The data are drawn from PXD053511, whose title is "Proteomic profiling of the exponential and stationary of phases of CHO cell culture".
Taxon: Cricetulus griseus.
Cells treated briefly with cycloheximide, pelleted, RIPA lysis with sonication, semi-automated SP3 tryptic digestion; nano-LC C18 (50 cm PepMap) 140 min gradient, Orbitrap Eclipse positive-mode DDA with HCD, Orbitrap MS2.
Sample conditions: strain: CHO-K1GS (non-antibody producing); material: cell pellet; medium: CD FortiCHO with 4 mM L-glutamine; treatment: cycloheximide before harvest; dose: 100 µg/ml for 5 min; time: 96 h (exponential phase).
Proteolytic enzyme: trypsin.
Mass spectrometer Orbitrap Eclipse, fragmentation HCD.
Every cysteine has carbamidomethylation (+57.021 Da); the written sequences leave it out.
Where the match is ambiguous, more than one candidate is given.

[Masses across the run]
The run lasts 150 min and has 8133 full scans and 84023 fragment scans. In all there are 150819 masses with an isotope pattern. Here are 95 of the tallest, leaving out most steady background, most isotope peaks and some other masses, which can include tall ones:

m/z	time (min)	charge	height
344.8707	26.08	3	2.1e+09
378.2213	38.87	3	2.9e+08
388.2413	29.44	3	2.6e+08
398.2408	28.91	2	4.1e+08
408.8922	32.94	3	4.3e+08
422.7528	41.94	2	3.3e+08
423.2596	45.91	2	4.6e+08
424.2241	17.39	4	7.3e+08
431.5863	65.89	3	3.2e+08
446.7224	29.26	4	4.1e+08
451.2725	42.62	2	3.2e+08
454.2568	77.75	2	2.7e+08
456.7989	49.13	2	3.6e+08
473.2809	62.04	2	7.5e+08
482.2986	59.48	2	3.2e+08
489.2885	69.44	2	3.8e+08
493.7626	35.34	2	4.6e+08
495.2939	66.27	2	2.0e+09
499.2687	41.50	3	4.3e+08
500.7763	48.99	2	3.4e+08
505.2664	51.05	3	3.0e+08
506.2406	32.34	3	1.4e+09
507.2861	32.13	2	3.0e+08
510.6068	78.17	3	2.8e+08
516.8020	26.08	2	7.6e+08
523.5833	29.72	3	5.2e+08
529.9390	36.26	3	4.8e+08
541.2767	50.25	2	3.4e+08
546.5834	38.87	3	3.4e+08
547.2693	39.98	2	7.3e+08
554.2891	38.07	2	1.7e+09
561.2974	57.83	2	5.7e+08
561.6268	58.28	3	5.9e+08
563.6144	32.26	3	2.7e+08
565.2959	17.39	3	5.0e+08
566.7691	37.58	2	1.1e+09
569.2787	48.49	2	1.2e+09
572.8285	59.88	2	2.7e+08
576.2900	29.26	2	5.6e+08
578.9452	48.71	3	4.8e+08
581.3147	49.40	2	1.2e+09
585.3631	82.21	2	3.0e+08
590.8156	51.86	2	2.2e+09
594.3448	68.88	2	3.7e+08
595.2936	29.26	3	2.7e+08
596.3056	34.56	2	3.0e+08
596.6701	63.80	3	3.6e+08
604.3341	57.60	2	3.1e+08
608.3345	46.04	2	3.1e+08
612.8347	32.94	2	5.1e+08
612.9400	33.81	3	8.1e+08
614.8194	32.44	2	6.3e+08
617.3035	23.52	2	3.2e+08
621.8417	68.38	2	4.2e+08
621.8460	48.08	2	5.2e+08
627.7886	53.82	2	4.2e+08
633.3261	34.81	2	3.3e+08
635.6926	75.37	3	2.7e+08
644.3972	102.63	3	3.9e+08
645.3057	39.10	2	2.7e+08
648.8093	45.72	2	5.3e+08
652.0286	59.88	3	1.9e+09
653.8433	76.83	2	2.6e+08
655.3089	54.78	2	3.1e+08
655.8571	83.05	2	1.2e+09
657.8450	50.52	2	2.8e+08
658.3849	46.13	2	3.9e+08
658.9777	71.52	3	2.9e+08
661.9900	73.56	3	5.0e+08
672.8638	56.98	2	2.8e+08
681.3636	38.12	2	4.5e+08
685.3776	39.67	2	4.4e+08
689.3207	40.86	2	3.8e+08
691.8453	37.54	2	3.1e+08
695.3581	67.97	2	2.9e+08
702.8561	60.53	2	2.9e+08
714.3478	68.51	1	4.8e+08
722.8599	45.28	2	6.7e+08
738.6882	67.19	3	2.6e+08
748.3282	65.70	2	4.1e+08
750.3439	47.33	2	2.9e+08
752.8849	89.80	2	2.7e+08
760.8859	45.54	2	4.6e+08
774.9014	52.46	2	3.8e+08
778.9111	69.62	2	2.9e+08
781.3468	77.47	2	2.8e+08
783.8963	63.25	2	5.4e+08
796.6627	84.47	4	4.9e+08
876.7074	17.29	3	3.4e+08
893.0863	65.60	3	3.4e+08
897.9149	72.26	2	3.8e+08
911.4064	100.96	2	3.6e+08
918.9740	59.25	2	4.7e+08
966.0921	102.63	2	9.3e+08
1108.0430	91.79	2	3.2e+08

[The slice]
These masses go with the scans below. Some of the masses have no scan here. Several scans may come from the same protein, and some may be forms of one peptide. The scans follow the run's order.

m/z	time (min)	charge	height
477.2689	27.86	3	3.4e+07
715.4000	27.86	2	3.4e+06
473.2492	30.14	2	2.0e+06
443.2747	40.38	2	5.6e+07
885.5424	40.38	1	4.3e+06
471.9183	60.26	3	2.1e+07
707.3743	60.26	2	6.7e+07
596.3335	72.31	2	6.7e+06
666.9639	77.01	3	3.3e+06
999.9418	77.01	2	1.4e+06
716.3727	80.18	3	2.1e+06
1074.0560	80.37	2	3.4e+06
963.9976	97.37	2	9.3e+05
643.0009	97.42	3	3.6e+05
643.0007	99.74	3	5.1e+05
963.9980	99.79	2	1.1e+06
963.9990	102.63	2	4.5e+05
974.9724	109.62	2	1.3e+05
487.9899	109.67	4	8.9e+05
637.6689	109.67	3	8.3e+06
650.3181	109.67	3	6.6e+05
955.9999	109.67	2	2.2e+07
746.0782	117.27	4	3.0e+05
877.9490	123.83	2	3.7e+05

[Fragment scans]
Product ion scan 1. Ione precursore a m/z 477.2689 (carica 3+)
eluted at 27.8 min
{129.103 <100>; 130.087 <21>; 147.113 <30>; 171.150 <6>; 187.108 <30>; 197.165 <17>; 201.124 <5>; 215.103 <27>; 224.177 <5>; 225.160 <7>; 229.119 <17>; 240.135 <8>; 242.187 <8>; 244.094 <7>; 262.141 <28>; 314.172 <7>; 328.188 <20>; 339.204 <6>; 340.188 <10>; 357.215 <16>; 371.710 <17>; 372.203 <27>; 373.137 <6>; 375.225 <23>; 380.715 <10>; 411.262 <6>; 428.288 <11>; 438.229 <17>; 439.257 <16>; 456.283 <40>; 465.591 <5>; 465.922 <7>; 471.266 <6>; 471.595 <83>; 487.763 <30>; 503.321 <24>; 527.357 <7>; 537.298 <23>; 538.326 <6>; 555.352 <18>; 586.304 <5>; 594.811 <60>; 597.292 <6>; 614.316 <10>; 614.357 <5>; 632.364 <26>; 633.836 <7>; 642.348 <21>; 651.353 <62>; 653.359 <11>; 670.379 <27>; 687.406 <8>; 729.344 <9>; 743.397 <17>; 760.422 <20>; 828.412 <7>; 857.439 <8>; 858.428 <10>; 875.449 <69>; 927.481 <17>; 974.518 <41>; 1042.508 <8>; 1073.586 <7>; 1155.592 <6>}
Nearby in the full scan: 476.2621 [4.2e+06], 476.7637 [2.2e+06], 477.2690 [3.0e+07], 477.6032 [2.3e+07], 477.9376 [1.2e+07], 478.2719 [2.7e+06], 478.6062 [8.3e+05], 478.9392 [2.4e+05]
Potential peptides:
  KLDVVDQEKIDK 99%
From: phosphopyruvate hydratase (LOC113830659, A0A9J7JD91)
Peak annotations:
m/z 147.11: y1
m/z 262.14: y2
m/z 375.23: y3
m/z 503.32: y4
m/z 632.36: y5
m/z 760.42: y6
m/z 380.72: y6^2
m/z 875.45: y7
m/z 438.23: y7^2
m/z 974.52: y8
m/z 487.76: y8^2
m/z 1073.59: y9
m/z 537.30: y9^2
m/z 594.81: y10^2
m/z 651.35: y11^2
m/z 242.19: b2
m/z 357.22: b3
m/z 456.28: b4
m/z 555.35: b5
m/z 670.38: b6
m/z 927.48: b8
m/z 642.35: b11^2
m/z 129.10: y1-H2O
m/z 130.09: y1-NH3
m/z 614.36: y5-H2O
m/z 743.40: y6-NH3
m/z 371.71: y6-H2O^2
m/z 372.20: y6-NH3^2
m/z 857.44: y7-H2O
m/z 858.43: y7-NH3
m/z 586.30: y10-NH3^2
m/z 224.18: b2-H2O
m/z 225.16: b2-NH3
m/z 339.20: b3-H2O
m/z 340.19: b3-NH3
m/z 439.26: b4-NH3
m/z 538.33: b5-NH3
m/z 653.36: b6-NH3
m/z 633.84: b11-NH3^2
m/z 428.29: a4
m/z 527.36: a5
m/z 471.27: p-H2O^3
m/z 471.60: p-NH3^3
m/z 187.11: internal-DV-CO
m/z 201.12: internal-LD-CO
m/z 215.10: internal-DV
m/z 229.12: internal-LD
m/z 244.09: internal-DQ
m/z 314.17: internal-DVV
m/z 328.19: internal-LDV
m/z 373.14: internal-DQE

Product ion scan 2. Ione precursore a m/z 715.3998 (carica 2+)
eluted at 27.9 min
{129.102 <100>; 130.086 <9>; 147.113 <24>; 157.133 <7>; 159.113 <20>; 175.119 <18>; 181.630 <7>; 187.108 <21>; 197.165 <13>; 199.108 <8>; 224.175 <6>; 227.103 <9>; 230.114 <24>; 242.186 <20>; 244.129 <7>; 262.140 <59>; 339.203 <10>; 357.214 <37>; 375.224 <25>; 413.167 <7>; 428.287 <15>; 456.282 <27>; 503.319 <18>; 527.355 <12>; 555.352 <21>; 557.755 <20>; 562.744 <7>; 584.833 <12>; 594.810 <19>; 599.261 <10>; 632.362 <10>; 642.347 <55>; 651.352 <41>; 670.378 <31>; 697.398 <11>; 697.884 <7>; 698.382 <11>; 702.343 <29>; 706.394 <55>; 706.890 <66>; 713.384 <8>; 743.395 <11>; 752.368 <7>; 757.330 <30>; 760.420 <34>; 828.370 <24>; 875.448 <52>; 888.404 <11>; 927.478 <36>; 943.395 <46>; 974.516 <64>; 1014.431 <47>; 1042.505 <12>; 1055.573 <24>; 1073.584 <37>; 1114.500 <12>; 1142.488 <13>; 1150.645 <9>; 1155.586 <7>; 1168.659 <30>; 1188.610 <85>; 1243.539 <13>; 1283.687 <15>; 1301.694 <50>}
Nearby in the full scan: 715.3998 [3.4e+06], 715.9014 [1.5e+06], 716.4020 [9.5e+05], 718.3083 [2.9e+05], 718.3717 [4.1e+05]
Same neutral mass as scan 1, at another charge and at about the same time. Recurring here: scan 1's y4, y5, y6, y7, y8, y9, y10^2 and y11^2.
Potential peptides:
  KLDVVDQEKIDK 99%
From: phosphopyruvate hydratase (LOC113830659, A0A9J7JD91)
Peak annotations:
m/z 147.11: y1
m/z 262.14: y2
m/z 375.22: y3
m/z 503.32: y4
m/z 632.36: y5
m/z 760.42: y6
m/z 875.45: y7
m/z 974.52: y8
m/z 1073.58: y9
m/z 1188.61: y10
m/z 594.81: y10^2
m/z 1301.69: y11
m/z 651.35: y11^2
m/z 242.19: b2
m/z 357.21: b3
m/z 456.28: b4
m/z 555.35: b5
m/z 670.38: b6
m/z 927.48: b8
m/z 1055.57: b9
m/z 1168.66: b10
m/z 584.83: b10^2
m/z 1283.69: b11
m/z 642.35: b11^2
m/z 129.10: y1-H2O
m/z 130.09: y1-NH3
m/z 244.13: y2-H2O
m/z 743.40: y6-NH3
m/z 224.18: b2-H2O
m/z 339.20: b3-H2O
m/z 1150.65: b10-H2O
m/z 428.29: a4
m/z 527.36: a5
m/z 706.39: p-H2O^2
m/z 706.89: p-NH3^2
Likely also present: EADPEADPEEATR, 2+, precursor 715.31. Ions: y1 175.12, b4 413.17, y6 702.34, y8 888.40, y10 1114.50

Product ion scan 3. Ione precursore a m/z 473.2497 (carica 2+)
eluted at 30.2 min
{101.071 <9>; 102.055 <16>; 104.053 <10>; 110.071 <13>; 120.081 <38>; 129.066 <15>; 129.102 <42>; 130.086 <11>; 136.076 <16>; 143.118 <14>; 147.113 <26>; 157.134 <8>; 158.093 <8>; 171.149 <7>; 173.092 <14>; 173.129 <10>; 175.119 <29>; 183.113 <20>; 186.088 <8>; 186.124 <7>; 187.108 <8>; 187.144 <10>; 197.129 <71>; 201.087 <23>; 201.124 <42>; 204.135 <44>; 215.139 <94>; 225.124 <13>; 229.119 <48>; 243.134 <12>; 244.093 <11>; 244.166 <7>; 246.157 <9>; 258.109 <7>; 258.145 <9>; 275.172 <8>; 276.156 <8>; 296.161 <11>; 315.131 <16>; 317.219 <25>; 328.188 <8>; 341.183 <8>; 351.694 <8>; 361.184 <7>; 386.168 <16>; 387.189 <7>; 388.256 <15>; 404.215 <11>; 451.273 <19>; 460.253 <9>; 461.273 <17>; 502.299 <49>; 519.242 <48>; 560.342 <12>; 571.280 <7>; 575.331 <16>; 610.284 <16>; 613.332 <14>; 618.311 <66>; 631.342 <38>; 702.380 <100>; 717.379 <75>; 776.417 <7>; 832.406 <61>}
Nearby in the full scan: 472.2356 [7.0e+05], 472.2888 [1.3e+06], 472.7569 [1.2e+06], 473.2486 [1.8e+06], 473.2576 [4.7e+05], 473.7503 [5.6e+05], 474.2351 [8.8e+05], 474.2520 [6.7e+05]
Potential peptides:
  LDVVDQEK 99%
From: phosphopyruvate hydratase (LOC113830659, A0A9J7JD91)
Peak annotations:
m/z 147.11: y1
m/z 276.16: y2
m/z 404.22: y3
m/z 519.24: y4
m/z 618.31: y5
m/z 717.38: y6
m/z 832.41: y7
m/z 229.12: b2
m/z 328.19: b3
m/z 129.10: y1-H2O
m/z 130.09: y1-NH3
m/z 258.15: y2-H2O
m/z 387.19: y3-NH3
m/z 201.12: a2
m/z 101.07: imm(Q)
m/z 102.06: imm(E)
Likely also present: EIAENALGK, 2+, precursor 472.76. Ions: y2 204.14, b2 243.13, y3 317.22, y4 388.26, y5 502.30, y6 631.34, y7 702.38

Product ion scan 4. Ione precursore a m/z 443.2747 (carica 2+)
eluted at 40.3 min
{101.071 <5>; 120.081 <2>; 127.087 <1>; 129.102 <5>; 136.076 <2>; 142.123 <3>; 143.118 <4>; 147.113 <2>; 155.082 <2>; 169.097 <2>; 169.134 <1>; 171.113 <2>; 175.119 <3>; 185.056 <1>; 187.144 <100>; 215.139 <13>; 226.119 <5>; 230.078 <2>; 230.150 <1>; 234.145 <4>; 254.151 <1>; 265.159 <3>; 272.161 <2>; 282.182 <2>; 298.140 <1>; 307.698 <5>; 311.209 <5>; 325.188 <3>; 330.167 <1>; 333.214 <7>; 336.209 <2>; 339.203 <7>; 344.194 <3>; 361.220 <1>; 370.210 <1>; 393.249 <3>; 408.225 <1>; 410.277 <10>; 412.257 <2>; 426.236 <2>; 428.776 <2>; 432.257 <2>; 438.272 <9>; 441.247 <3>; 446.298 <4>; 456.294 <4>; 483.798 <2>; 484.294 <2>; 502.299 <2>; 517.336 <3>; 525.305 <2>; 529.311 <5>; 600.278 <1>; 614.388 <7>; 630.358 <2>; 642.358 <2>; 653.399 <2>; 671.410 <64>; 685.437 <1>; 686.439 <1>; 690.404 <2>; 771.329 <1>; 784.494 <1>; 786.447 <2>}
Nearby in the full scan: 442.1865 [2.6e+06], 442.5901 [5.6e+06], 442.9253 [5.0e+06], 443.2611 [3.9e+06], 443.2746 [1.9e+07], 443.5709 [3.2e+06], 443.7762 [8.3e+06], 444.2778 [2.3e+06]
Potential peptides:
  TIGPALVSK 99%
From: phosphopyruvate hydratase (LOC113830659, A0A9J7JD91)
Peak annotations:
m/z 147.11: y1
m/z 234.15: y2
m/z 333.21: y3
m/z 446.30: y4
m/z 517.34: y5
m/z 614.39: y6
m/z 307.70: y6^2
m/z 671.41: y7
m/z 336.21: y7^2
m/z 784.49: y8
m/z 215.14: b2
m/z 272.16: b3
m/z 129.10: y1-H2O
m/z 653.40: y7-H2O
m/z 254.15: b3-H2O
m/z 187.14: a2
m/z 127.09: internal-GP-CO
m/z 143.12: internal-IG-CO
m/z 155.08: internal-GP
m/z 169.10: internal-PA
m/z 171.11: internal-IG
m/z 226.12: internal-GPA
m/z 282.18: internal-PAL
m/z 339.20: internal-IGPA
Likely also present: LSHDFVTPAVSR, 3+, precursor 443.57. Ions: y1 175.12, y3 361.22, y4 432.26, y5 529.31, b5 600.28, y6 630.36

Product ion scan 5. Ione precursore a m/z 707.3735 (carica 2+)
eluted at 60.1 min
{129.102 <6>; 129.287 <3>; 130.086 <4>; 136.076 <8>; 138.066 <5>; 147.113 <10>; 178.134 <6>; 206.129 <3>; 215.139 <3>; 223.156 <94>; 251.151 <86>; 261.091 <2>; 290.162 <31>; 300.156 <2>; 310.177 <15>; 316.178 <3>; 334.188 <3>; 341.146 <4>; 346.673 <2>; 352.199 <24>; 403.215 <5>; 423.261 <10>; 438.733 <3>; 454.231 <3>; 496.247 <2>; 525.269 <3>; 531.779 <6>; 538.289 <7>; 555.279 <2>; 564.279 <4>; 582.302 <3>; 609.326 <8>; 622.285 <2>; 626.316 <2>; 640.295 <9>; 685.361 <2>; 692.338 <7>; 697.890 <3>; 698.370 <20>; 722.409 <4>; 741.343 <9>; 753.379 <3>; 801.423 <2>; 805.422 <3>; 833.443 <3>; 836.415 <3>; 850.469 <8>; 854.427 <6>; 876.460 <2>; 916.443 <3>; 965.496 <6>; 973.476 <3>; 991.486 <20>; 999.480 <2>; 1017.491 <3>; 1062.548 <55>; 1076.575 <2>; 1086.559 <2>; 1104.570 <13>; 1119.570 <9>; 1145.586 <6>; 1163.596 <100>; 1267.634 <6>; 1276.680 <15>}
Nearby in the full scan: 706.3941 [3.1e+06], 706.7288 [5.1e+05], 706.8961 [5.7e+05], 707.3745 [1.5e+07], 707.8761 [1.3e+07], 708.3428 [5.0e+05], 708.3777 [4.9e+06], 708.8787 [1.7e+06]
Potential peptides:
  HITPDQLADLYK 99%
From: phosphopyruvate hydratase (LOC113830659, A0A9J7JD91)
Peak annotations:
m/z 147.11: y1
m/z 310.18: y2
m/z 423.26: y3
m/z 538.29: y4
m/z 609.33: y5
m/z 722.41: y6
m/z 850.47: y7
m/z 965.50: y8
m/z 1062.55: y9
m/z 531.78: y9^2
m/z 1163.60: y10
m/z 582.30: y10^2
m/z 1276.68: y11
m/z 251.15: b2
m/z 352.20: b3
m/z 564.28: b5
m/z 692.34: b6
m/z 346.67: b6^2
m/z 805.42: b7
m/z 403.22: b7^2
m/z 876.46: b8
m/z 438.73: b8^2
m/z 991.49: b9
m/z 496.25: b9^2
m/z 1104.57: b10
m/z 1267.63: b11
m/z 129.10: y1-H2O
m/z 130.09: y1-NH3
m/z 833.44: y7-NH3
m/z 1145.59: y10-H2O
m/z 334.19: b3-H2O
m/z 973.48: b9-H2O
m/z 1086.56: b10-H2O
m/z 223.16: a2
m/z 1076.58: a10
m/z 698.37: p-H2O^2
m/z 215.14: internal-IT
m/z 300.16: internal-LAD
m/z 341.15: internal-PDQ
m/z 454.23: internal-PDQL
m/z 525.27: internal-PDQLA
m/z 640.30: internal-PDQLAD
m/z 136.08: imm(Y)

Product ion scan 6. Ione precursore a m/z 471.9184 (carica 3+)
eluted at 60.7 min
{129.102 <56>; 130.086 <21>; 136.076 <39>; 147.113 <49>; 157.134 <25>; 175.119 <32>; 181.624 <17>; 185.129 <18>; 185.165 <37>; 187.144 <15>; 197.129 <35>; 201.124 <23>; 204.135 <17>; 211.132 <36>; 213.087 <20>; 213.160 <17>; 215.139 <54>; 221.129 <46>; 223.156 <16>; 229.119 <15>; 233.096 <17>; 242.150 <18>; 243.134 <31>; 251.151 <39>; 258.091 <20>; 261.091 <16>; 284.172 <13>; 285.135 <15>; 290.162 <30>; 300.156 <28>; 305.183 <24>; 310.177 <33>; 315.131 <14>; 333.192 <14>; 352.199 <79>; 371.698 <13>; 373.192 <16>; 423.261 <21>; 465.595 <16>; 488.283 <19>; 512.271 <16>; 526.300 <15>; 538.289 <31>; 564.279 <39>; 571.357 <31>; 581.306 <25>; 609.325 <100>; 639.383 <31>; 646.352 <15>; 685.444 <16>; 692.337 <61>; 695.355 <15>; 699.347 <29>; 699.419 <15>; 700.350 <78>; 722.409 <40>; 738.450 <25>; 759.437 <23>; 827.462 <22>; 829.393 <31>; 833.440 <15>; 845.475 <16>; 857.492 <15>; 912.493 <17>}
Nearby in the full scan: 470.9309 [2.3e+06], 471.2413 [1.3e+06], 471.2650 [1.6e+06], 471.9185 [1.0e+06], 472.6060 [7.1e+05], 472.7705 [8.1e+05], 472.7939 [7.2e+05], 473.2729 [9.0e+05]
Same neutral mass as scan 5, in a different charge state. The peaks in common include that scan's b5, b6, y1, y2, y3, y4, y5 and y6.
Potential peptides:
  HITPDQLADLYK 99%
From: phosphopyruvate hydratase (LOC113830659, A0A9J7JD91)
Peak annotations:
m/z 147.11: y1
m/z 310.18: y2
m/z 423.26: y3
m/z 538.29: y4
m/z 609.33: y5
m/z 722.41: y6
m/z 251.15: b2
m/z 352.20: b3
m/z 564.28: b5
m/z 692.34: b6
m/z 129.10: y1-H2O
m/z 130.09: y1-NH3
m/z 833.44: y7-NH3
m/z 223.16: a2
m/z 300.16: internal-LAD
m/z 136.08: imm(Y)

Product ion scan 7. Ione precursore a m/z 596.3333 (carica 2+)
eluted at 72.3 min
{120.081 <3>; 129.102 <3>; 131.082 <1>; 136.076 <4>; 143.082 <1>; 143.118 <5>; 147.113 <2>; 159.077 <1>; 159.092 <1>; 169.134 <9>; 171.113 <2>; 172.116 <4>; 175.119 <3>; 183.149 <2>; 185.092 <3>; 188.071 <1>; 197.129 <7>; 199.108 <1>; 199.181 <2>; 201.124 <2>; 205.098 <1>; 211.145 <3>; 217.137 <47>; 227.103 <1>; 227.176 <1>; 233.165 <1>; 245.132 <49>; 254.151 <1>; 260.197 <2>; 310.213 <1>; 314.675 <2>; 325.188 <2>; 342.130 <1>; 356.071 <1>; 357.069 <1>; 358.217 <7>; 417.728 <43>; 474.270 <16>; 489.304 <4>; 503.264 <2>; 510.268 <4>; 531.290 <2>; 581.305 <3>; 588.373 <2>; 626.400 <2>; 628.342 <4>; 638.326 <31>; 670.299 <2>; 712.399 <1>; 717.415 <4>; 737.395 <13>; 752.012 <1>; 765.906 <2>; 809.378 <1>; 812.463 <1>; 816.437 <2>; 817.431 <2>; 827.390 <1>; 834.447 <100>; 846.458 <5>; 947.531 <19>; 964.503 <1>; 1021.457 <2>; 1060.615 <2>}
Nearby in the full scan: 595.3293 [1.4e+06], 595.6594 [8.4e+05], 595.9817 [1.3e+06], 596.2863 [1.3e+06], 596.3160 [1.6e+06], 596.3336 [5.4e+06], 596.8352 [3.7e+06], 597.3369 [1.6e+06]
Potential peptides:
  MILPVGASTFR 99%
From: phosphopyruvate hydratase (LOC113830659, A0A9J7JD91)
Peak annotations:
m/z 175.12: y1
m/z 510.27: y4
m/z 581.31: y5
m/z 638.33: y6
m/z 737.40: y7
m/z 834.45: y8
m/z 417.73: y8^2
m/z 947.53: y9
m/z 474.27: y9^2
m/z 1060.62: y10
m/z 245.13: b2
m/z 358.22: b3
m/z 816.44: y8-H2O
m/z 217.14: a2
m/z 131.08: internal-AS-CO
m/z 159.08: internal-AS
m/z 169.13: internal-PV-CO
m/z 183.15: internal-LP-CO
m/z 197.13: internal-PV
m/z 199.18: internal-IL-CO
m/z 211.15: internal-LP
m/z 227.18: internal-IL
m/z 254.15: internal-PVG
m/z 310.21: internal-LPV
m/z 325.19: internal-PVGA
m/z 120.08: imm(F)

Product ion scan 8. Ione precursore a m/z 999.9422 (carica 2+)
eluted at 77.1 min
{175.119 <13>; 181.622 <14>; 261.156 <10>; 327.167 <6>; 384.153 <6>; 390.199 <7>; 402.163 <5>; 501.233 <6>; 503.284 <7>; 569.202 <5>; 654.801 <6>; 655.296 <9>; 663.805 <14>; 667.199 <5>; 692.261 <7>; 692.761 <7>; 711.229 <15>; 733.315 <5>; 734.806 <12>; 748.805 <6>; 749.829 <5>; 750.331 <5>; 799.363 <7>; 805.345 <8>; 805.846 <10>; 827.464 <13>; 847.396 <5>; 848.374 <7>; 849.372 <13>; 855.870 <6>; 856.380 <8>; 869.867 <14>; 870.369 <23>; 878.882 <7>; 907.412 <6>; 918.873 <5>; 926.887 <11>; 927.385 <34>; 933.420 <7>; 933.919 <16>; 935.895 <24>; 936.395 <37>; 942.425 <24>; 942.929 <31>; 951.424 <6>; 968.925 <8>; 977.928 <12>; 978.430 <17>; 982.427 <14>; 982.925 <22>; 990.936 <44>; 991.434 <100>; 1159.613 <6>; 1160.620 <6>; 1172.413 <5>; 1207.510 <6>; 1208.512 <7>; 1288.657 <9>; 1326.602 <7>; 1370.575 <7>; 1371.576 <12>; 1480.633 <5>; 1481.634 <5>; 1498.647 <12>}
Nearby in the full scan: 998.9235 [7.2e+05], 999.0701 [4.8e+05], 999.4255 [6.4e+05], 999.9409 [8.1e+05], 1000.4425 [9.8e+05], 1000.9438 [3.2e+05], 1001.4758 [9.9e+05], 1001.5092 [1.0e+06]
Potential peptides:
  DATNVGDEGGFAPNILENK with a calcium ion in place of two protons (+37.947 Da) (unlocalised) 90%
From: phosphopyruvate hydratase (LOC113830659, A0A9J7JD91)
Peak annotations:
m/z 261.16: y2
m/z 390.20: y3
m/z 503.28: y4
m/z 827.46: y7
m/z 1159.61: y11
m/z 1288.66: y12
m/z 1498.65: y14
m/z 749.83: y14^2
m/z 799.36: y15^2
m/z 856.38: y16^2
m/z 942.43: y18^2
m/z 402.16: b4
m/z 501.23: b5
m/z 711.23: b7
m/z 1172.41: b12
m/z 1480.63: y14-H2O
m/z 1481.63: y14-NH3
m/z 933.42: y18-H2O^2
m/z 933.92: y18-NH3^2
m/z 384.15: b4-H2O
m/z 990.94: p-H2O^2
m/z 991.43: p-NH3^2
m/z 750.33: y14^2+i
m/z 942.93: y18^2+i
m/z 1160.62: y11+i

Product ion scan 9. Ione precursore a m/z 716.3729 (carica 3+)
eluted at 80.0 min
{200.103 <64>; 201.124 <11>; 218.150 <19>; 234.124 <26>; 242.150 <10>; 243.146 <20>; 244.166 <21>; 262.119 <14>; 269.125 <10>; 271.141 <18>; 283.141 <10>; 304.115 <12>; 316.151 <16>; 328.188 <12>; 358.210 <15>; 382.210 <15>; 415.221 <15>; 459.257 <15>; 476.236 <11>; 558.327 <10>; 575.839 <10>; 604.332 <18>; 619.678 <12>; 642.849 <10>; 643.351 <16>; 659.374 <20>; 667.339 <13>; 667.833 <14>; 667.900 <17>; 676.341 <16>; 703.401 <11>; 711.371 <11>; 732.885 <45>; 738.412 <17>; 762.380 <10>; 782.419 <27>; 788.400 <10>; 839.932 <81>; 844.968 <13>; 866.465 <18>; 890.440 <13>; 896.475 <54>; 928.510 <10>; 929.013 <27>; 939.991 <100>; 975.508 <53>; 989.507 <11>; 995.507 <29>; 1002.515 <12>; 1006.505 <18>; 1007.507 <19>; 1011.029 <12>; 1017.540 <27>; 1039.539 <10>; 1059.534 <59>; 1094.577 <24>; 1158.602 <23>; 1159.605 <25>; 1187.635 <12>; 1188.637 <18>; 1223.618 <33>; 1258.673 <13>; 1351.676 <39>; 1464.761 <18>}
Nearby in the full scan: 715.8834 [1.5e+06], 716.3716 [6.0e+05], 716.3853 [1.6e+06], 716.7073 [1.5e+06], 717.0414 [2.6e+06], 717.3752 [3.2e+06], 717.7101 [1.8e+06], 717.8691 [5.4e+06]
Potential peptides:
  NFTASAGIQVVGDDLTVTNPK 99%
From: phosphopyruvate hydratase (LOC113830659, A0A9J7JD91)
Peak annotations:
m/z 244.17: y2
m/z 358.21: y3
m/z 459.26: y4
m/z 558.33: y5
m/z 659.37: y6
m/z 1002.52: y9
m/z 1059.53: y10
m/z 1158.60: y11
m/z 262.12: b2
m/z 762.38: b8
m/z 890.44: b9
m/z 989.51: b10
m/z 234.12: a2
m/z 1159.61: y11+i
Likely also present: AGAASLDVIQEVEYVKEEAK, 3+, precursor 717.04. Ions: b3 200.10, y2 218.15, b4 271.14, y4 476.24, y5 604.33, y6 703.40, y7 866.47, y8 995.51, y9 1094.58, y10 1223.62, y11 1351.68, y12 1464.76

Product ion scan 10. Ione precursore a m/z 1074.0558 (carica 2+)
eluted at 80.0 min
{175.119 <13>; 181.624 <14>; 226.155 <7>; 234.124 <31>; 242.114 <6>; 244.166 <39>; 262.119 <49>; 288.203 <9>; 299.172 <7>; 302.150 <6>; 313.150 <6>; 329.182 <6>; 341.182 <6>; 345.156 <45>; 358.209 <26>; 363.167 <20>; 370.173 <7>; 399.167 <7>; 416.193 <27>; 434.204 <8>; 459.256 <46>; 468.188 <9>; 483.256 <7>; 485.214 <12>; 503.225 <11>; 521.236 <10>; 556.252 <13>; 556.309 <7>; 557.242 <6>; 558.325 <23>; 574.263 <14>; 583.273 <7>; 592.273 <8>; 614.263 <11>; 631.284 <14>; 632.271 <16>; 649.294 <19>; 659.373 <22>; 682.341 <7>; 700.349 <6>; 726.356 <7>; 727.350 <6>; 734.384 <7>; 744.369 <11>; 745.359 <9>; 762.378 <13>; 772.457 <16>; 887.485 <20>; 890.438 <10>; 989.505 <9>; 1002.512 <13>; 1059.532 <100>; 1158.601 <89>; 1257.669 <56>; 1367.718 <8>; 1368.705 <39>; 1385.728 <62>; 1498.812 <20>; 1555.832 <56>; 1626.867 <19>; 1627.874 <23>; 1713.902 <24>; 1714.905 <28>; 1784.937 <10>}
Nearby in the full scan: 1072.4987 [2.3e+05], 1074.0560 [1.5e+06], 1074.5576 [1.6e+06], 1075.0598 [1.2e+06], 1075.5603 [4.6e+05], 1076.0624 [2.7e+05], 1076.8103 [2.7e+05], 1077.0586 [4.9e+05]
The same neutral mass as scan 9, in a different charge state and at about the same time. The peaks in common include scan 9's y2, y3, y4, y5, y6, y9, y10 and y11.
Potential peptides:
  NFTASAGIQVVGDDLTVTNPK 99%
From: phosphopyruvate hydratase (LOC113830659, A0A9J7JD91)
Peak annotations:
m/z 244.17: y2
m/z 358.21: y3
m/z 459.26: y4
m/z 558.33: y5
m/z 659.37: y6
m/z 772.46: y7
m/z 887.49: y8
m/z 1002.51: y9
m/z 1059.53: y10
m/z 1158.60: y11
m/z 1257.67: y12
m/z 1385.73: y13
m/z 1498.81: y14
m/z 1555.83: y15
m/z 1626.87: y16
m/z 1713.90: y17
m/z 1784.94: y18
m/z 262.12: b2
m/z 363.17: b3
m/z 434.20: b4
m/z 521.24: b5
m/z 592.27: b6
m/z 649.29: b7
m/z 762.38: b8
m/z 890.44: b9
m/z 989.51: b10
m/z 226.16: y2-H2O
m/z 341.18: y3-NH3
m/z 1367.72: y13-H2O
m/z 1368.71: y13-NH3
m/z 345.16: b3-H2O
m/z 416.19: b4-H2O
m/z 503.23: b5-H2O
m/z 574.26: b6-H2O
m/z 631.28: b7-H2O
m/z 632.27: b7-NH3
m/z 744.37: b8-H2O
m/z 745.36: b8-NH3
m/z 234.12: a2
m/z 734.38: a8
m/z 299.17: internal-GIQ
m/z 313.15: internal-TNP
m/z 329.18: internal-SAGI
m/z 1627.87: y16+i
m/z 1714.91: y17+i

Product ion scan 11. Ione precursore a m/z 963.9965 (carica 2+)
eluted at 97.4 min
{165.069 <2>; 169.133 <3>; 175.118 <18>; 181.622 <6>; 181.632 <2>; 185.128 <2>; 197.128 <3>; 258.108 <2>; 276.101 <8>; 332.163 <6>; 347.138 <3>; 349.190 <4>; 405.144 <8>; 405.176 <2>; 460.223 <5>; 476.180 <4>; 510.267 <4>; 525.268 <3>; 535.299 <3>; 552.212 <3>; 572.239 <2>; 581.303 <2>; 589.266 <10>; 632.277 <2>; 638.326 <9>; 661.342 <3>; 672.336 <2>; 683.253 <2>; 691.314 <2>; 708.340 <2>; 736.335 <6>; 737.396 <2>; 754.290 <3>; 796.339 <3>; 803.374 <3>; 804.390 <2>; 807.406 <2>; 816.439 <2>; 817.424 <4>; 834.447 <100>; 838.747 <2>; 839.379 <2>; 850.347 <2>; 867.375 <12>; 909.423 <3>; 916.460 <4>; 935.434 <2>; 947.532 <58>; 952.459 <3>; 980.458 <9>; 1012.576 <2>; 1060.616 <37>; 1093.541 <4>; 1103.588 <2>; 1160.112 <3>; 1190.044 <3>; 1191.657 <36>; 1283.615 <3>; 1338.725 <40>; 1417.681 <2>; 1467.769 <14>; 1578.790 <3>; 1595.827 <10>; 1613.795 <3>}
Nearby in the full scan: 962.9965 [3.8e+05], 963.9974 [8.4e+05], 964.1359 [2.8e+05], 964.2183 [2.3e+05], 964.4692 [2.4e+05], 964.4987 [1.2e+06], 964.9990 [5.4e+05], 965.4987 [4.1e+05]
Relative to scan 7, this peptide measures about 735.33 Da heavier. Shared peaks include that scan's y1, y4, y5, y6, y7, y8, y9 and y10. Moved by the same mass: scan 7's b2 to 980.46 (b8 here), b3 to 1093.54 (b9 here).
Potential peptides:
  LAM(ox)QEFMILPVGASTFR 99%
From: phosphopyruvate hydratase (LOC113830659, A0A9J7JD91)
Peak annotations:
m/z 175.12: y1
m/z 510.27: y4
m/z 581.30: y5
m/z 638.33: y6
m/z 737.40: y7
m/z 834.45: y8
m/z 947.53: y9
m/z 1060.62: y10
m/z 1191.66: y11
m/z 1338.73: y12
m/z 1467.77: y13
m/z 1595.83: y14
m/z 185.13: b2
m/z 332.16: b3
m/z 460.22: b4
m/z 589.27: b5
m/z 736.34: b6
m/z 867.38: b7
m/z 980.46: b8
m/z 1093.54: b9
m/z 816.44: y8-H2O
m/z 817.42: y8-NH3
m/z 1578.79: y14-NH3
m/z 525.27: b5-CH4SO
m/z 572.24: b5-NH3
m/z 672.34: b6-CH4SO
m/z 803.37: b7-CH4SO
m/z 850.35: b7-NH3
m/z 916.46: b8-CH4SO
m/z 708.34: a6
m/z 839.38: a7
m/z 952.46: a8
m/z 169.13: internal-PV-CO
m/z 197.13: internal-PV
m/z 258.11: internal-QE
m/z 276.10: internal-M(ox)Q
m/z 347.14: internal-AM(ox)Q
m/z 405.14: internal-M(ox)QE
m/z 405.18: internal-QEF
m/z 476.18: internal-AM(ox)QE
m/z 552.21: internal-M(ox)QEF

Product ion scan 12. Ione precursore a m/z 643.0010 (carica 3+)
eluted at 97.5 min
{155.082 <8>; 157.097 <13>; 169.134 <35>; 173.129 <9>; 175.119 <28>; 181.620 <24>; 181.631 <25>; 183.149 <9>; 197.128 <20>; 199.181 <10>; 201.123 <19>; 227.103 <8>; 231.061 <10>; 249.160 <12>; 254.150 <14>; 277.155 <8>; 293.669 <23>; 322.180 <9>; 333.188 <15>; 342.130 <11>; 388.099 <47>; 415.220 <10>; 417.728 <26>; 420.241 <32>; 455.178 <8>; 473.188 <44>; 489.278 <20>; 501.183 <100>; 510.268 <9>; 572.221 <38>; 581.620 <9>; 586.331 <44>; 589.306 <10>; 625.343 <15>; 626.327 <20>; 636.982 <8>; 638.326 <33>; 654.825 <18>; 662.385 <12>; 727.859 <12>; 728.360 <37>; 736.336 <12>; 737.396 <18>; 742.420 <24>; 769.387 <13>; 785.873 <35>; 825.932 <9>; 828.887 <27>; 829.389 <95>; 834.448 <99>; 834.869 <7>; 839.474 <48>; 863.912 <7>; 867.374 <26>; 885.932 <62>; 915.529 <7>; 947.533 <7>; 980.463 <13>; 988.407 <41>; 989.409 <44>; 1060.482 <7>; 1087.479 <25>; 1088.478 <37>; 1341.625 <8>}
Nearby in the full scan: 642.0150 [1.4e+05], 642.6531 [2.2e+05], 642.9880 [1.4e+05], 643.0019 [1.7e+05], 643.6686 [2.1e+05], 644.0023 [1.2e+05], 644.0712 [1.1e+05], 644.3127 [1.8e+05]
The same neutral mass as scan 11, in a different charge state and at about the same time. Recurring here: that scan's b7, b8, y1, y4, y6, y7, y8 and y9.
Potential peptides:
  LAM(ox)QEFMILPVGASTFR 95%
  LAMQEFM(ox)ILPVGASTFR 5%
Positional isomers that this scan does not fully resolve.
From: phosphopyruvate hydratase (LOC113830659, A0A9J7JD91)
Peak annotations, taking the likeliest candidate:
m/z 175.12: y1
m/z 510.27: y4
m/z 638.33: y6
m/z 737.40: y7
m/z 834.45: y8
m/z 417.73: y8^2
m/z 947.53: y9
m/z 736.34: b6
m/z 867.37: b7
m/z 980.46: b8

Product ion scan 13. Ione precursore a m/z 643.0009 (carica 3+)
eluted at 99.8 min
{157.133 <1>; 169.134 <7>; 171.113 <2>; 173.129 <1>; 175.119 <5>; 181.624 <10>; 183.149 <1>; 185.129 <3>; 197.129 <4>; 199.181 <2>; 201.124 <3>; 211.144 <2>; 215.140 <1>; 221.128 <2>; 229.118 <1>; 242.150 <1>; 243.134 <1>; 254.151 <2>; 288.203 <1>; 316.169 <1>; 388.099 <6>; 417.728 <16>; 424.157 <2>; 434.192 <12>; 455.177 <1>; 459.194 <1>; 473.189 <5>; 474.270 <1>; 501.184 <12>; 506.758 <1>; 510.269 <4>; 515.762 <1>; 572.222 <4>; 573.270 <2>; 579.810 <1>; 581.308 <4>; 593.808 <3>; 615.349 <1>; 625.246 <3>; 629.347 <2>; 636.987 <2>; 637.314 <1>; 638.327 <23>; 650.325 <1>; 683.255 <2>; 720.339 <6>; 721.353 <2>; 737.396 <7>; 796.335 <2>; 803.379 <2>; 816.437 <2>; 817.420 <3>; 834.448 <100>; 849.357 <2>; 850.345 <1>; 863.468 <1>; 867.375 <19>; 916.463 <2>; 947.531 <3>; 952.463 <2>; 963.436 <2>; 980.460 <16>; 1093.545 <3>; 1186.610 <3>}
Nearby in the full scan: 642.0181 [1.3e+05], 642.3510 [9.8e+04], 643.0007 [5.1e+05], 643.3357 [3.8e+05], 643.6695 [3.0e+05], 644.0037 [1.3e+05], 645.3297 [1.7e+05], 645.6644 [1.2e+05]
Same precursor as scan 12, but 2 min later. A modification may sit on another residue here, which would move the fragments between the two sites. The peaks in common include scan 12's b8, y1, y4, y6, y7, y8, y8^2 and y9.
Potential peptides:
  LAMQEFM(ox)ILPVGASTFR 99%
From: phosphopyruvate hydratase (LOC113830659, A0A9J7JD91)
Peak annotations:
m/z 175.12: y1
m/z 510.27: y4
m/z 581.31: y5
m/z 638.33: y6
m/z 737.40: y7
m/z 834.45: y8
m/z 417.73: y8^2
m/z 947.53: y9
m/z 474.27: y9^2
m/z 185.13: b2
m/z 316.17: b3
m/z 573.27: b5
m/z 720.34: b6
m/z 867.38: b7
m/z 980.46: b8
m/z 1093.55: b9
m/z 816.44: y8-H2O
m/z 817.42: y8-NH3
m/z 803.38: b7-CH4SO
m/z 849.36: b7-H2O
m/z 850.35: b7-NH3
m/z 916.46: b8-CH4SO
m/z 963.44: b8-NH3
m/z 157.13: a2
m/z 952.46: a8
m/z 169.13: internal-PV-CO
m/z 183.15: internal-LP-CO
m/z 197.13: internal-PV
m/z 211.14: internal-LP
m/z 254.15: internal-PVG
m/z 424.16: internal-EFM(ox)

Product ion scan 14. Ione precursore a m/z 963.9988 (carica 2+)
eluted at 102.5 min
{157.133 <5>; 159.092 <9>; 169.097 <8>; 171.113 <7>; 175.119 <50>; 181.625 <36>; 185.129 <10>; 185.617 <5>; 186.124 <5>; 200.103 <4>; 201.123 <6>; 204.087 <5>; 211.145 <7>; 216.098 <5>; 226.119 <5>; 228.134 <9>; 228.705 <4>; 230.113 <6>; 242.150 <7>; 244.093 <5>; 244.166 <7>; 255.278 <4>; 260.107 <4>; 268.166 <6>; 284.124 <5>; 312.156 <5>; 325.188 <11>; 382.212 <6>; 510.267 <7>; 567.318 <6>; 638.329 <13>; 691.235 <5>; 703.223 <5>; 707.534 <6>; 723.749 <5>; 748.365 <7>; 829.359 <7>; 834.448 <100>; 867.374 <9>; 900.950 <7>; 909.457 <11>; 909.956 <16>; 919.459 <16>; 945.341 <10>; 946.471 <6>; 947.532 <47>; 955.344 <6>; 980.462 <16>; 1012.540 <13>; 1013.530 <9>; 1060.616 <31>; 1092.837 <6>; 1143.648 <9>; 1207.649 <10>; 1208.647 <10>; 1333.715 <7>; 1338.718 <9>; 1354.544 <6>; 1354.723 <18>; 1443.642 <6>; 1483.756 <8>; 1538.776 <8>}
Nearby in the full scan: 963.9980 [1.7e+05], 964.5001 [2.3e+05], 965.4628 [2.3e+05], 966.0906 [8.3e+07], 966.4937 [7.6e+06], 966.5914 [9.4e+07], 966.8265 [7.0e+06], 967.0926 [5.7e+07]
Same neutral mass as scan 12, in a different charge state, but 5 min later. A modification may sit on another residue here, which would move the fragments between the two sites. The peaks in common include scan 12's b7, b8, y1, y4, y6, y8 and y9.
Potential peptides:
  LAMQEFM(ox)ILPVGASTFR 99%
From: phosphopyruvate hydratase (LOC113830659, A0A9J7JD91)
Peak annotations:
m/z 175.12: y1
m/z 510.27: y4
m/z 638.33: y6
m/z 834.45: y8
m/z 947.53: y9
m/z 1060.62: y10
m/z 1207.65: y11
m/z 1354.72: y12
m/z 1483.76: y13
m/z 185.13: b2
m/z 867.37: b7
m/z 980.46: b8
m/z 1143.65: y11-CH4SO
m/z 157.13: a2
m/z 211.15: internal-LP
m/z 216.10: internal-GAS
m/z 228.13: internal-VGA
m/z 260.11: internal-MQ
m/z 325.19: internal-PVGA
m/z 1208.65: y11+i

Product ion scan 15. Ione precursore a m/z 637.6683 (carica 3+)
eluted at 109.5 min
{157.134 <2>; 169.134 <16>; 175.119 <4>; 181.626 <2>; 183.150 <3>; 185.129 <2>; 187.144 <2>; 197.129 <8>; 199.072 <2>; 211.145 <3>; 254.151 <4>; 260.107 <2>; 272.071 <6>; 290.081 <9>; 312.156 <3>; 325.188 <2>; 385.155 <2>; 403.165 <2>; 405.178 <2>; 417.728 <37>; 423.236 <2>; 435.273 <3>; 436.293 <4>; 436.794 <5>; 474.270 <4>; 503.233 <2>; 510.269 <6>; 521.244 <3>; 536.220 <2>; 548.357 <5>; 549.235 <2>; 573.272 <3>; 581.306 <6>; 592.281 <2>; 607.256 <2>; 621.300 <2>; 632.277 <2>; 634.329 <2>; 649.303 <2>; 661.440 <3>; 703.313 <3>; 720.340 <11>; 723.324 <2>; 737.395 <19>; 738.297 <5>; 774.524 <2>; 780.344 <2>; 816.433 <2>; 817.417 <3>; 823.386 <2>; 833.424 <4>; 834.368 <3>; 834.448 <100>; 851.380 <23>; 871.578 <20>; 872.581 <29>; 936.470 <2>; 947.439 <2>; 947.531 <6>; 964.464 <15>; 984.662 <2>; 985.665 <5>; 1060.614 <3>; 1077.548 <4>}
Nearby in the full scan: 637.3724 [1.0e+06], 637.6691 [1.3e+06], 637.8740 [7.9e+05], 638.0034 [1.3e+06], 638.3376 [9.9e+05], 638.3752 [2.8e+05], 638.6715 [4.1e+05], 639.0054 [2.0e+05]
Relative to scan 11, the neutral mass is about 16.00 Da lighter. Shared peaks include scan 11's b2, y1, y4, y5, y7, y8, y9 and y10. Shifted by that mass: that scan's b5 to 573.27, b6 to 720.34, b7 to 851.38, b8 to 964.46, b9 to 1077.55.
Potential peptides:
  LAMQEFMILPVGASTFR 99%
From: phosphopyruvate hydratase (LOC113830659, A0A9J7JD91)
Peak annotations:
m/z 175.12: y1
m/z 423.24: y3
m/z 510.27: y4
m/z 581.31: y5
m/z 737.40: y7
m/z 834.45: y8
m/z 417.73: y8^2
m/z 947.53: y9
m/z 474.27: y9^2
m/z 1060.61: y10
m/z 185.13: b2
m/z 573.27: b5
m/z 720.34: b6
m/z 851.38: b7
m/z 964.46: b8
m/z 1077.55: b9
m/z 621.30: y6-NH3
m/z 816.43: y8-H2O
m/z 817.42: y8-NH3
m/z 703.31: b6-NH3
m/z 947.44: b8-NH3
m/z 157.13: a2
m/z 823.39: a7
m/z 936.47: a8
m/z 169.13: internal-PV-CO
m/z 183.15: internal-LP-CO
m/z 197.13: internal-PV
m/z 211.15: internal-LP
m/z 254.15: internal-PVG
m/z 260.11: internal-MQ
m/z 325.19: internal-PVGA
m/z 405.18: internal-QEF
m/z 521.24: internal-EFMI
m/z 536.22: internal-MQEF
Likely also present: ECLPLIIFLR, 2+, precursor 637.37. Ions: b2 290.08, b3 403.17, y3 435.27, y4 548.36, y5 661.44, y6 774.52, y7 871.58, y8 984.66

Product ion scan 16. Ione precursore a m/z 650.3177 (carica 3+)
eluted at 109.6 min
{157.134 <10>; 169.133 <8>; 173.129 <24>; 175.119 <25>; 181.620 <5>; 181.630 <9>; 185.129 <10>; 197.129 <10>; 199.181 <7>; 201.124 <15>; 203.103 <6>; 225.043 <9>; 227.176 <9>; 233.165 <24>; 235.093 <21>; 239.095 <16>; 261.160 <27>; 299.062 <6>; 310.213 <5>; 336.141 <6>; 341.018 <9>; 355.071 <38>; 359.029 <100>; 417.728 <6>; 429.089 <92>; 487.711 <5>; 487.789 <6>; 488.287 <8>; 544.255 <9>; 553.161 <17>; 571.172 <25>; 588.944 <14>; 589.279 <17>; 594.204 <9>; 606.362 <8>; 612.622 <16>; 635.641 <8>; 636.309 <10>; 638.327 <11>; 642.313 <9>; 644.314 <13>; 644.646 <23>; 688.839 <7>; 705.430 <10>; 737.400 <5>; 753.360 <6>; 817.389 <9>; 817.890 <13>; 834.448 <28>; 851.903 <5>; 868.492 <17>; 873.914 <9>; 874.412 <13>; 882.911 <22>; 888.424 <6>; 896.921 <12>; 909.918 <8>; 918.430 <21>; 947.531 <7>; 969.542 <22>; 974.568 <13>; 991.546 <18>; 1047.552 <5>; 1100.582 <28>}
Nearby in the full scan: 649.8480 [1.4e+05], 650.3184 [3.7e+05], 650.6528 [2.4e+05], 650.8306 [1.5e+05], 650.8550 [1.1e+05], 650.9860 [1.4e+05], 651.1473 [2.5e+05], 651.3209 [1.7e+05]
Relative to scan 15, this peptide measures about 37.95 Da heavier. Recurring here: scan 15's b2, y1, y7, y8, y8^2 and y9.
Potential peptides:
  LAMQEFMILPVGASTFR + a calcium ion in place of two protons (+37.947 Da) (site open) 90%
From: phosphopyruvate hydratase (LOC113830659, A0A9J7JD91)
Peak annotations:
m/z 175.12: y1
m/z 638.33: y6
m/z 737.40: y7
m/z 834.45: y8
m/z 417.73: y8^2
m/z 947.53: y9
m/z 753.36: y13^2
m/z 817.39: y14^2
m/z 882.91: y15^2
m/z 588.94: y15^3
m/z 918.43: y16^2
m/z 612.62: y16^3
m/z 185.13: b2
m/z 909.92: y16-NH3^2
m/z 157.13: a2
m/z 644.31: p-H2O^3
m/z 644.65: p-NH3^3
m/z 310.21: internal-LPV
m/z 589.28: y15^3+i
m/z 817.89: y14^2+i

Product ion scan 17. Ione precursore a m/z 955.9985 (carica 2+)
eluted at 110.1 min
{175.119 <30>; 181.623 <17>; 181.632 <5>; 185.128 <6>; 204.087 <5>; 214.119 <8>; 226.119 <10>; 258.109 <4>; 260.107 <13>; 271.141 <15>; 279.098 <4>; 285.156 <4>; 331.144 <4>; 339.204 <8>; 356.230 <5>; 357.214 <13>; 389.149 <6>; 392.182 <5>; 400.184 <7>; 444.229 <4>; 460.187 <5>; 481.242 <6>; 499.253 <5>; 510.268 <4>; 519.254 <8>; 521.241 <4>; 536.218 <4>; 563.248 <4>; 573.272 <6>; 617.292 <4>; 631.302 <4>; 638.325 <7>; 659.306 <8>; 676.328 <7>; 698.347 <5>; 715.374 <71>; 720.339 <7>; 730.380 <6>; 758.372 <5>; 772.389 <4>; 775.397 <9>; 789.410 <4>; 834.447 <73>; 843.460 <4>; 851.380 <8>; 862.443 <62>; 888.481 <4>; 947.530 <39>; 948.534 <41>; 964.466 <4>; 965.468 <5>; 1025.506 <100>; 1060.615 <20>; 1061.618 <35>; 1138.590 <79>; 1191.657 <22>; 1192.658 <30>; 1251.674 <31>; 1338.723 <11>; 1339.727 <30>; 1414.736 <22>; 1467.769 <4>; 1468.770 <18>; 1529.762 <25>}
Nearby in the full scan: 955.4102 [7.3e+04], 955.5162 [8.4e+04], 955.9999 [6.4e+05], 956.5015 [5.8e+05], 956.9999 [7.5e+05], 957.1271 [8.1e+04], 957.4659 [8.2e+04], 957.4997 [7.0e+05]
The same neutral mass as scan 15, in a different charge state. Recurring here: scan 15's b6, b7, b8, y1, y4, y8, y9 and y10.
Potential peptides:
  LAMQEFMILPVGASTFR 99%
From: phosphopyruvate hydratase (LOC113830659, A0A9J7JD91)
Peak annotations:
m/z 175.12: y1
m/z 510.27: y4
m/z 638.33: y6
m/z 834.45: y8
m/z 947.53: y9
m/z 1060.62: y10
m/z 1191.66: y11
m/z 1338.72: y12
m/z 1467.77: y13
m/z 185.13: b2
m/z 444.23: b4
m/z 573.27: b5
m/z 720.34: b6
m/z 851.38: b7
m/z 964.47: b8
m/z 789.41: y14-H2O^2
m/z 331.14: internal-AMQ
m/z 389.15: internal-MQE
m/z 460.19: internal-AMQE
m/z 521.24: internal-EFMI
m/z 536.22: internal-MQEF
m/z 948.53: y9+i
m/z 965.47: b8+i
m/z 1192.66: y11+i

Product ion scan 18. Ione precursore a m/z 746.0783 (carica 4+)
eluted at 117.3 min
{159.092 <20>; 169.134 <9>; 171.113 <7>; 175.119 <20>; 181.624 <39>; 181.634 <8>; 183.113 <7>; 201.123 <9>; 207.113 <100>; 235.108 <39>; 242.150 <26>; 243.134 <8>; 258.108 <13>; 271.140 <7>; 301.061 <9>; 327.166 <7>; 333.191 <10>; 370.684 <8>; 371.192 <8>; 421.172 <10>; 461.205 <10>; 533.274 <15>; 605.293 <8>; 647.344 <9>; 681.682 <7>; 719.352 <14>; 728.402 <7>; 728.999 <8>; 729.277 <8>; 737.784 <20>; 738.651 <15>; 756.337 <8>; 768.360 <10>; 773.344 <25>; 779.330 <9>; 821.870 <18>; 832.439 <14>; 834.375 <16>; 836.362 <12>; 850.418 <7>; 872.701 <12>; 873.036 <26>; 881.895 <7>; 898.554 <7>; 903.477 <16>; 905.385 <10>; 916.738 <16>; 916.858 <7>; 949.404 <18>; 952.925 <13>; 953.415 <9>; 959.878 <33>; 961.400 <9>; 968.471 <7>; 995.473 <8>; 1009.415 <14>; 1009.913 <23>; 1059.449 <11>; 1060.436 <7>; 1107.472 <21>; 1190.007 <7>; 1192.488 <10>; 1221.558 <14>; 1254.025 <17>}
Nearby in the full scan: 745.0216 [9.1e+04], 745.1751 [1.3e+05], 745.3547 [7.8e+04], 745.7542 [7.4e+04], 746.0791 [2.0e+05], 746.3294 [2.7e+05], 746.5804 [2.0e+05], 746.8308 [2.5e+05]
Potential peptides:
  SFIQEYPVVSIEDPFDQDDWEAWK with a calcium ion in place of two protons (+37.947 Da) (unlocalised) 40%
From: phosphopyruvate hydratase (LOC113830659, A0A9J7JD91), if the peptide is right
Peak annotations:
m/z 333.19: y2
m/z 533.27: y4
m/z 719.35: y5
m/z 834.38: y6
m/z 949.40: y7
m/z 1192.49: y9
m/z 959.88: y15^2
m/z 1009.42: y16^2
m/z 1107.47: y18^2
m/z 235.11: b2
m/z 605.29: b5
m/z 768.36: b6
m/z 1059.45: y8-H2O
m/z 1060.44: y8-NH3
m/z 207.11: a2
m/z 371.19: internal-IQE
m/z 421.17: internal-QEY
m/z 159.09: imm(W)
m/z 1009.91: y16^2+i

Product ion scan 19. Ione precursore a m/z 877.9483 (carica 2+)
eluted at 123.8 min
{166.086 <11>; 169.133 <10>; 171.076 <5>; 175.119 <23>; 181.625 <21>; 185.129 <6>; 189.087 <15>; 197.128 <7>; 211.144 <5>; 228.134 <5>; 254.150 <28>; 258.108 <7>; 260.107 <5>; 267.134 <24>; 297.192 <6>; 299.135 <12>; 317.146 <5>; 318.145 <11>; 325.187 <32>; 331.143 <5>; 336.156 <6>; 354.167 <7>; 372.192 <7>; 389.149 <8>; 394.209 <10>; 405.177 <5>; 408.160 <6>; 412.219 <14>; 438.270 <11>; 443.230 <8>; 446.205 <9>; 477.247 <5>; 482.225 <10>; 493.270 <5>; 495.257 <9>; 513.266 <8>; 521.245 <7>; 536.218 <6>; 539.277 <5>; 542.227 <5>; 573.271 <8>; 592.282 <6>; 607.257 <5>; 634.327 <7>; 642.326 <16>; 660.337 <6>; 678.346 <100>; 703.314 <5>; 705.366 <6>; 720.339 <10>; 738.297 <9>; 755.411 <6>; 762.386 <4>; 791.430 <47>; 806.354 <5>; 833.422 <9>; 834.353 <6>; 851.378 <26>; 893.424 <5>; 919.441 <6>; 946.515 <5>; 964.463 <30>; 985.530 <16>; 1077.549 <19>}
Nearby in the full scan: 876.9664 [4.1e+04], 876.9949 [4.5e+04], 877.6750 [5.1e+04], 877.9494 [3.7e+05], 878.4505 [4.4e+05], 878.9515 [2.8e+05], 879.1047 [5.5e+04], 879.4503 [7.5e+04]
Compared with scan 17, this peptide measures about 156.10 Da lighter. Recurring here: scan 17's b2, b5, b6, b7 and b8. Shifted by that mass: that scan's y4 to 354.17 (y3 here), y6 to 482.23 (y5 here), y8 to 678.35 (y7 here), y9 to 791.43 (y8 here).
Potential peptides:
  LAMQEFMILPVGASTF 99%
From: phosphopyruvate hydratase (LOC113830659, A0A9J7JD91)
Peak annotations:
m/z 166.09: y1
m/z 267.13: y2
m/z 354.17: y3
m/z 482.23: y5
m/z 678.35: y7
m/z 791.43: y8
m/z 185.13: b2
m/z 573.27: b5
m/z 720.34: b6
m/z 851.38: b7
m/z 964.46: b8
m/z 1077.55: b9
m/z 336.16: y3-H2O
m/z 660.34: y7-H2O
m/z 703.31: b6-NH3
m/z 834.35: b7-NH3
m/z 169.13: internal-PV-CO
m/z 171.08: internal-ST-H2O
m/z 189.09: internal-ST
m/z 197.13: internal-PV
m/z 211.14: internal-LP
m/z 228.13: internal-VGA
m/z 254.15: internal-PVG
m/z 258.11: internal-QE
m/z 260.11: internal-MQ
m/z 317.15: internal-GAST
m/z 325.19: internal-PVGA
m/z 331.14: internal-AMQ
m/z 389.15: internal-MQE
m/z 405.18: internal-QEF
m/z 408.16: internal-EFM
m/z 412.22: internal-PVGAS
m/z 513.27: internal-PVGAST
m/z 521.25: internal-EFMI
m/z 536.22: internal-MQEF

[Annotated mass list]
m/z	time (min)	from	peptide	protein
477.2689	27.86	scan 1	KLDVVDQEKIDK	phosphopyruvate hydratase (A0A9J7JD91)
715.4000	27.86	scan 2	KLDVVDQEKIDK	phosphopyruvate hydratase (A0A9J7JD91)
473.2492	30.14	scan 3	LDVVDQEK	phosphopyruvate hydratase (A0A9J7JD91)
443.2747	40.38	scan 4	TIGPALVSK	phosphopyruvate hydratase (A0A9J7JD91)
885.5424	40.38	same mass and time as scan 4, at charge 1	TIGPALVSK	phosphopyruvate hydratase (A0A9J7JD91)
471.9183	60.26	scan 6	HITPDQLADLYK	phosphopyruvate hydratase (A0A9J7JD91)
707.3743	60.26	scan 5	HITPDQLADLYK	phosphopyruvate hydratase (A0A9J7JD91)
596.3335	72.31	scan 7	MILPVGASTFR	phosphopyruvate hydratase (A0A9J7JD91)
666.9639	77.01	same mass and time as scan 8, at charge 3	DATNVGDEGGFAPNILENK with a calcium ion in place of two protons (+37.947 Da) (unlocalised)	phosphopyruvate hydratase (A0A9J7JD91)
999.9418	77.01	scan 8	DATNVGDEGGFAPNILENK + a calcium ion in place of two protons (+37.947 Da) (site open)	phosphopyruvate hydratase (A0A9J7JD91)
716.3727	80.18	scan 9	NFTASAGIQVVGDDLTVTNPK	phosphopyruvate hydratase (A0A9J7JD91)
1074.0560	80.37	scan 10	NFTASAGIQVVGDDLTVTNPK	phosphopyruvate hydratase (A0A9J7JD91)
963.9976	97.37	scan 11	LAM(ox)QEFMILPVGASTFR	phosphopyruvate hydratase (A0A9J7JD91)
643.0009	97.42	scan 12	LAM(ox)QEFMILPVGASTFR (site uncertain)	phosphopyruvate hydratase (A0A9J7JD91)
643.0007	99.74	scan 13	LAMQEFM(ox)ILPVGASTFR	phosphopyruvate hydratase (A0A9J7JD91)
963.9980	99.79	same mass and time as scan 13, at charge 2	LAMQEFM(ox)ILPVGASTFR	phosphopyruvate hydratase (A0A9J7JD91)
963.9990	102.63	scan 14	LAMQEFM(ox)ILPVGASTFR	phosphopyruvate hydratase (A0A9J7JD91)
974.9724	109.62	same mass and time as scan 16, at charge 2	LAMQEFMILPVGASTFR and a calcium ion in place of two protons (+37.947 Da), position not fixed by the fragments	phosphopyruvate hydratase (A0A9J7JD91)
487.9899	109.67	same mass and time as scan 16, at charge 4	LAMQEFMILPVGASTFR plus a calcium ion in place of two protons (+37.947 Da), site not determined	phosphopyruvate hydratase (A0A9J7JD91)
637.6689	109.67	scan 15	LAMQEFMILPVGASTFR	phosphopyruvate hydratase (A0A9J7JD91)
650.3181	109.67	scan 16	LAMQEFMILPVGASTFR with a calcium ion in place of two protons (+37.947 Da) (unlocalised)	phosphopyruvate hydratase (A0A9J7JD91)
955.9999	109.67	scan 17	LAMQEFMILPVGASTFR	phosphopyruvate hydratase (A0A9J7JD91)
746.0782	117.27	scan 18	SFIQEYPVVSIEDPFDQDDWEAWK + a calcium ion in place of two protons (+37.947 Da) (site open) (only a guess)	phosphopyruvate hydratase (A0A9J7JD91), if the peptide is right
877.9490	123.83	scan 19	LAMQEFMILPVGASTF	phosphopyruvate hydratase (A0A9J7JD91)

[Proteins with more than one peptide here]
- Scans 1, 2, 3, 4, 5, 6, 7, 8, 9, 10, 11, 12, 13, 14, 15, 16, 17 and 19: 9 peptides of phosphopyruvate hydratase (LOC113830659, A0A9J7JD91). These scans cover residues 72-92, 163-179, 203-221, 270-281 and 306-326 of its 434 residues. Scan 18 may belong here too.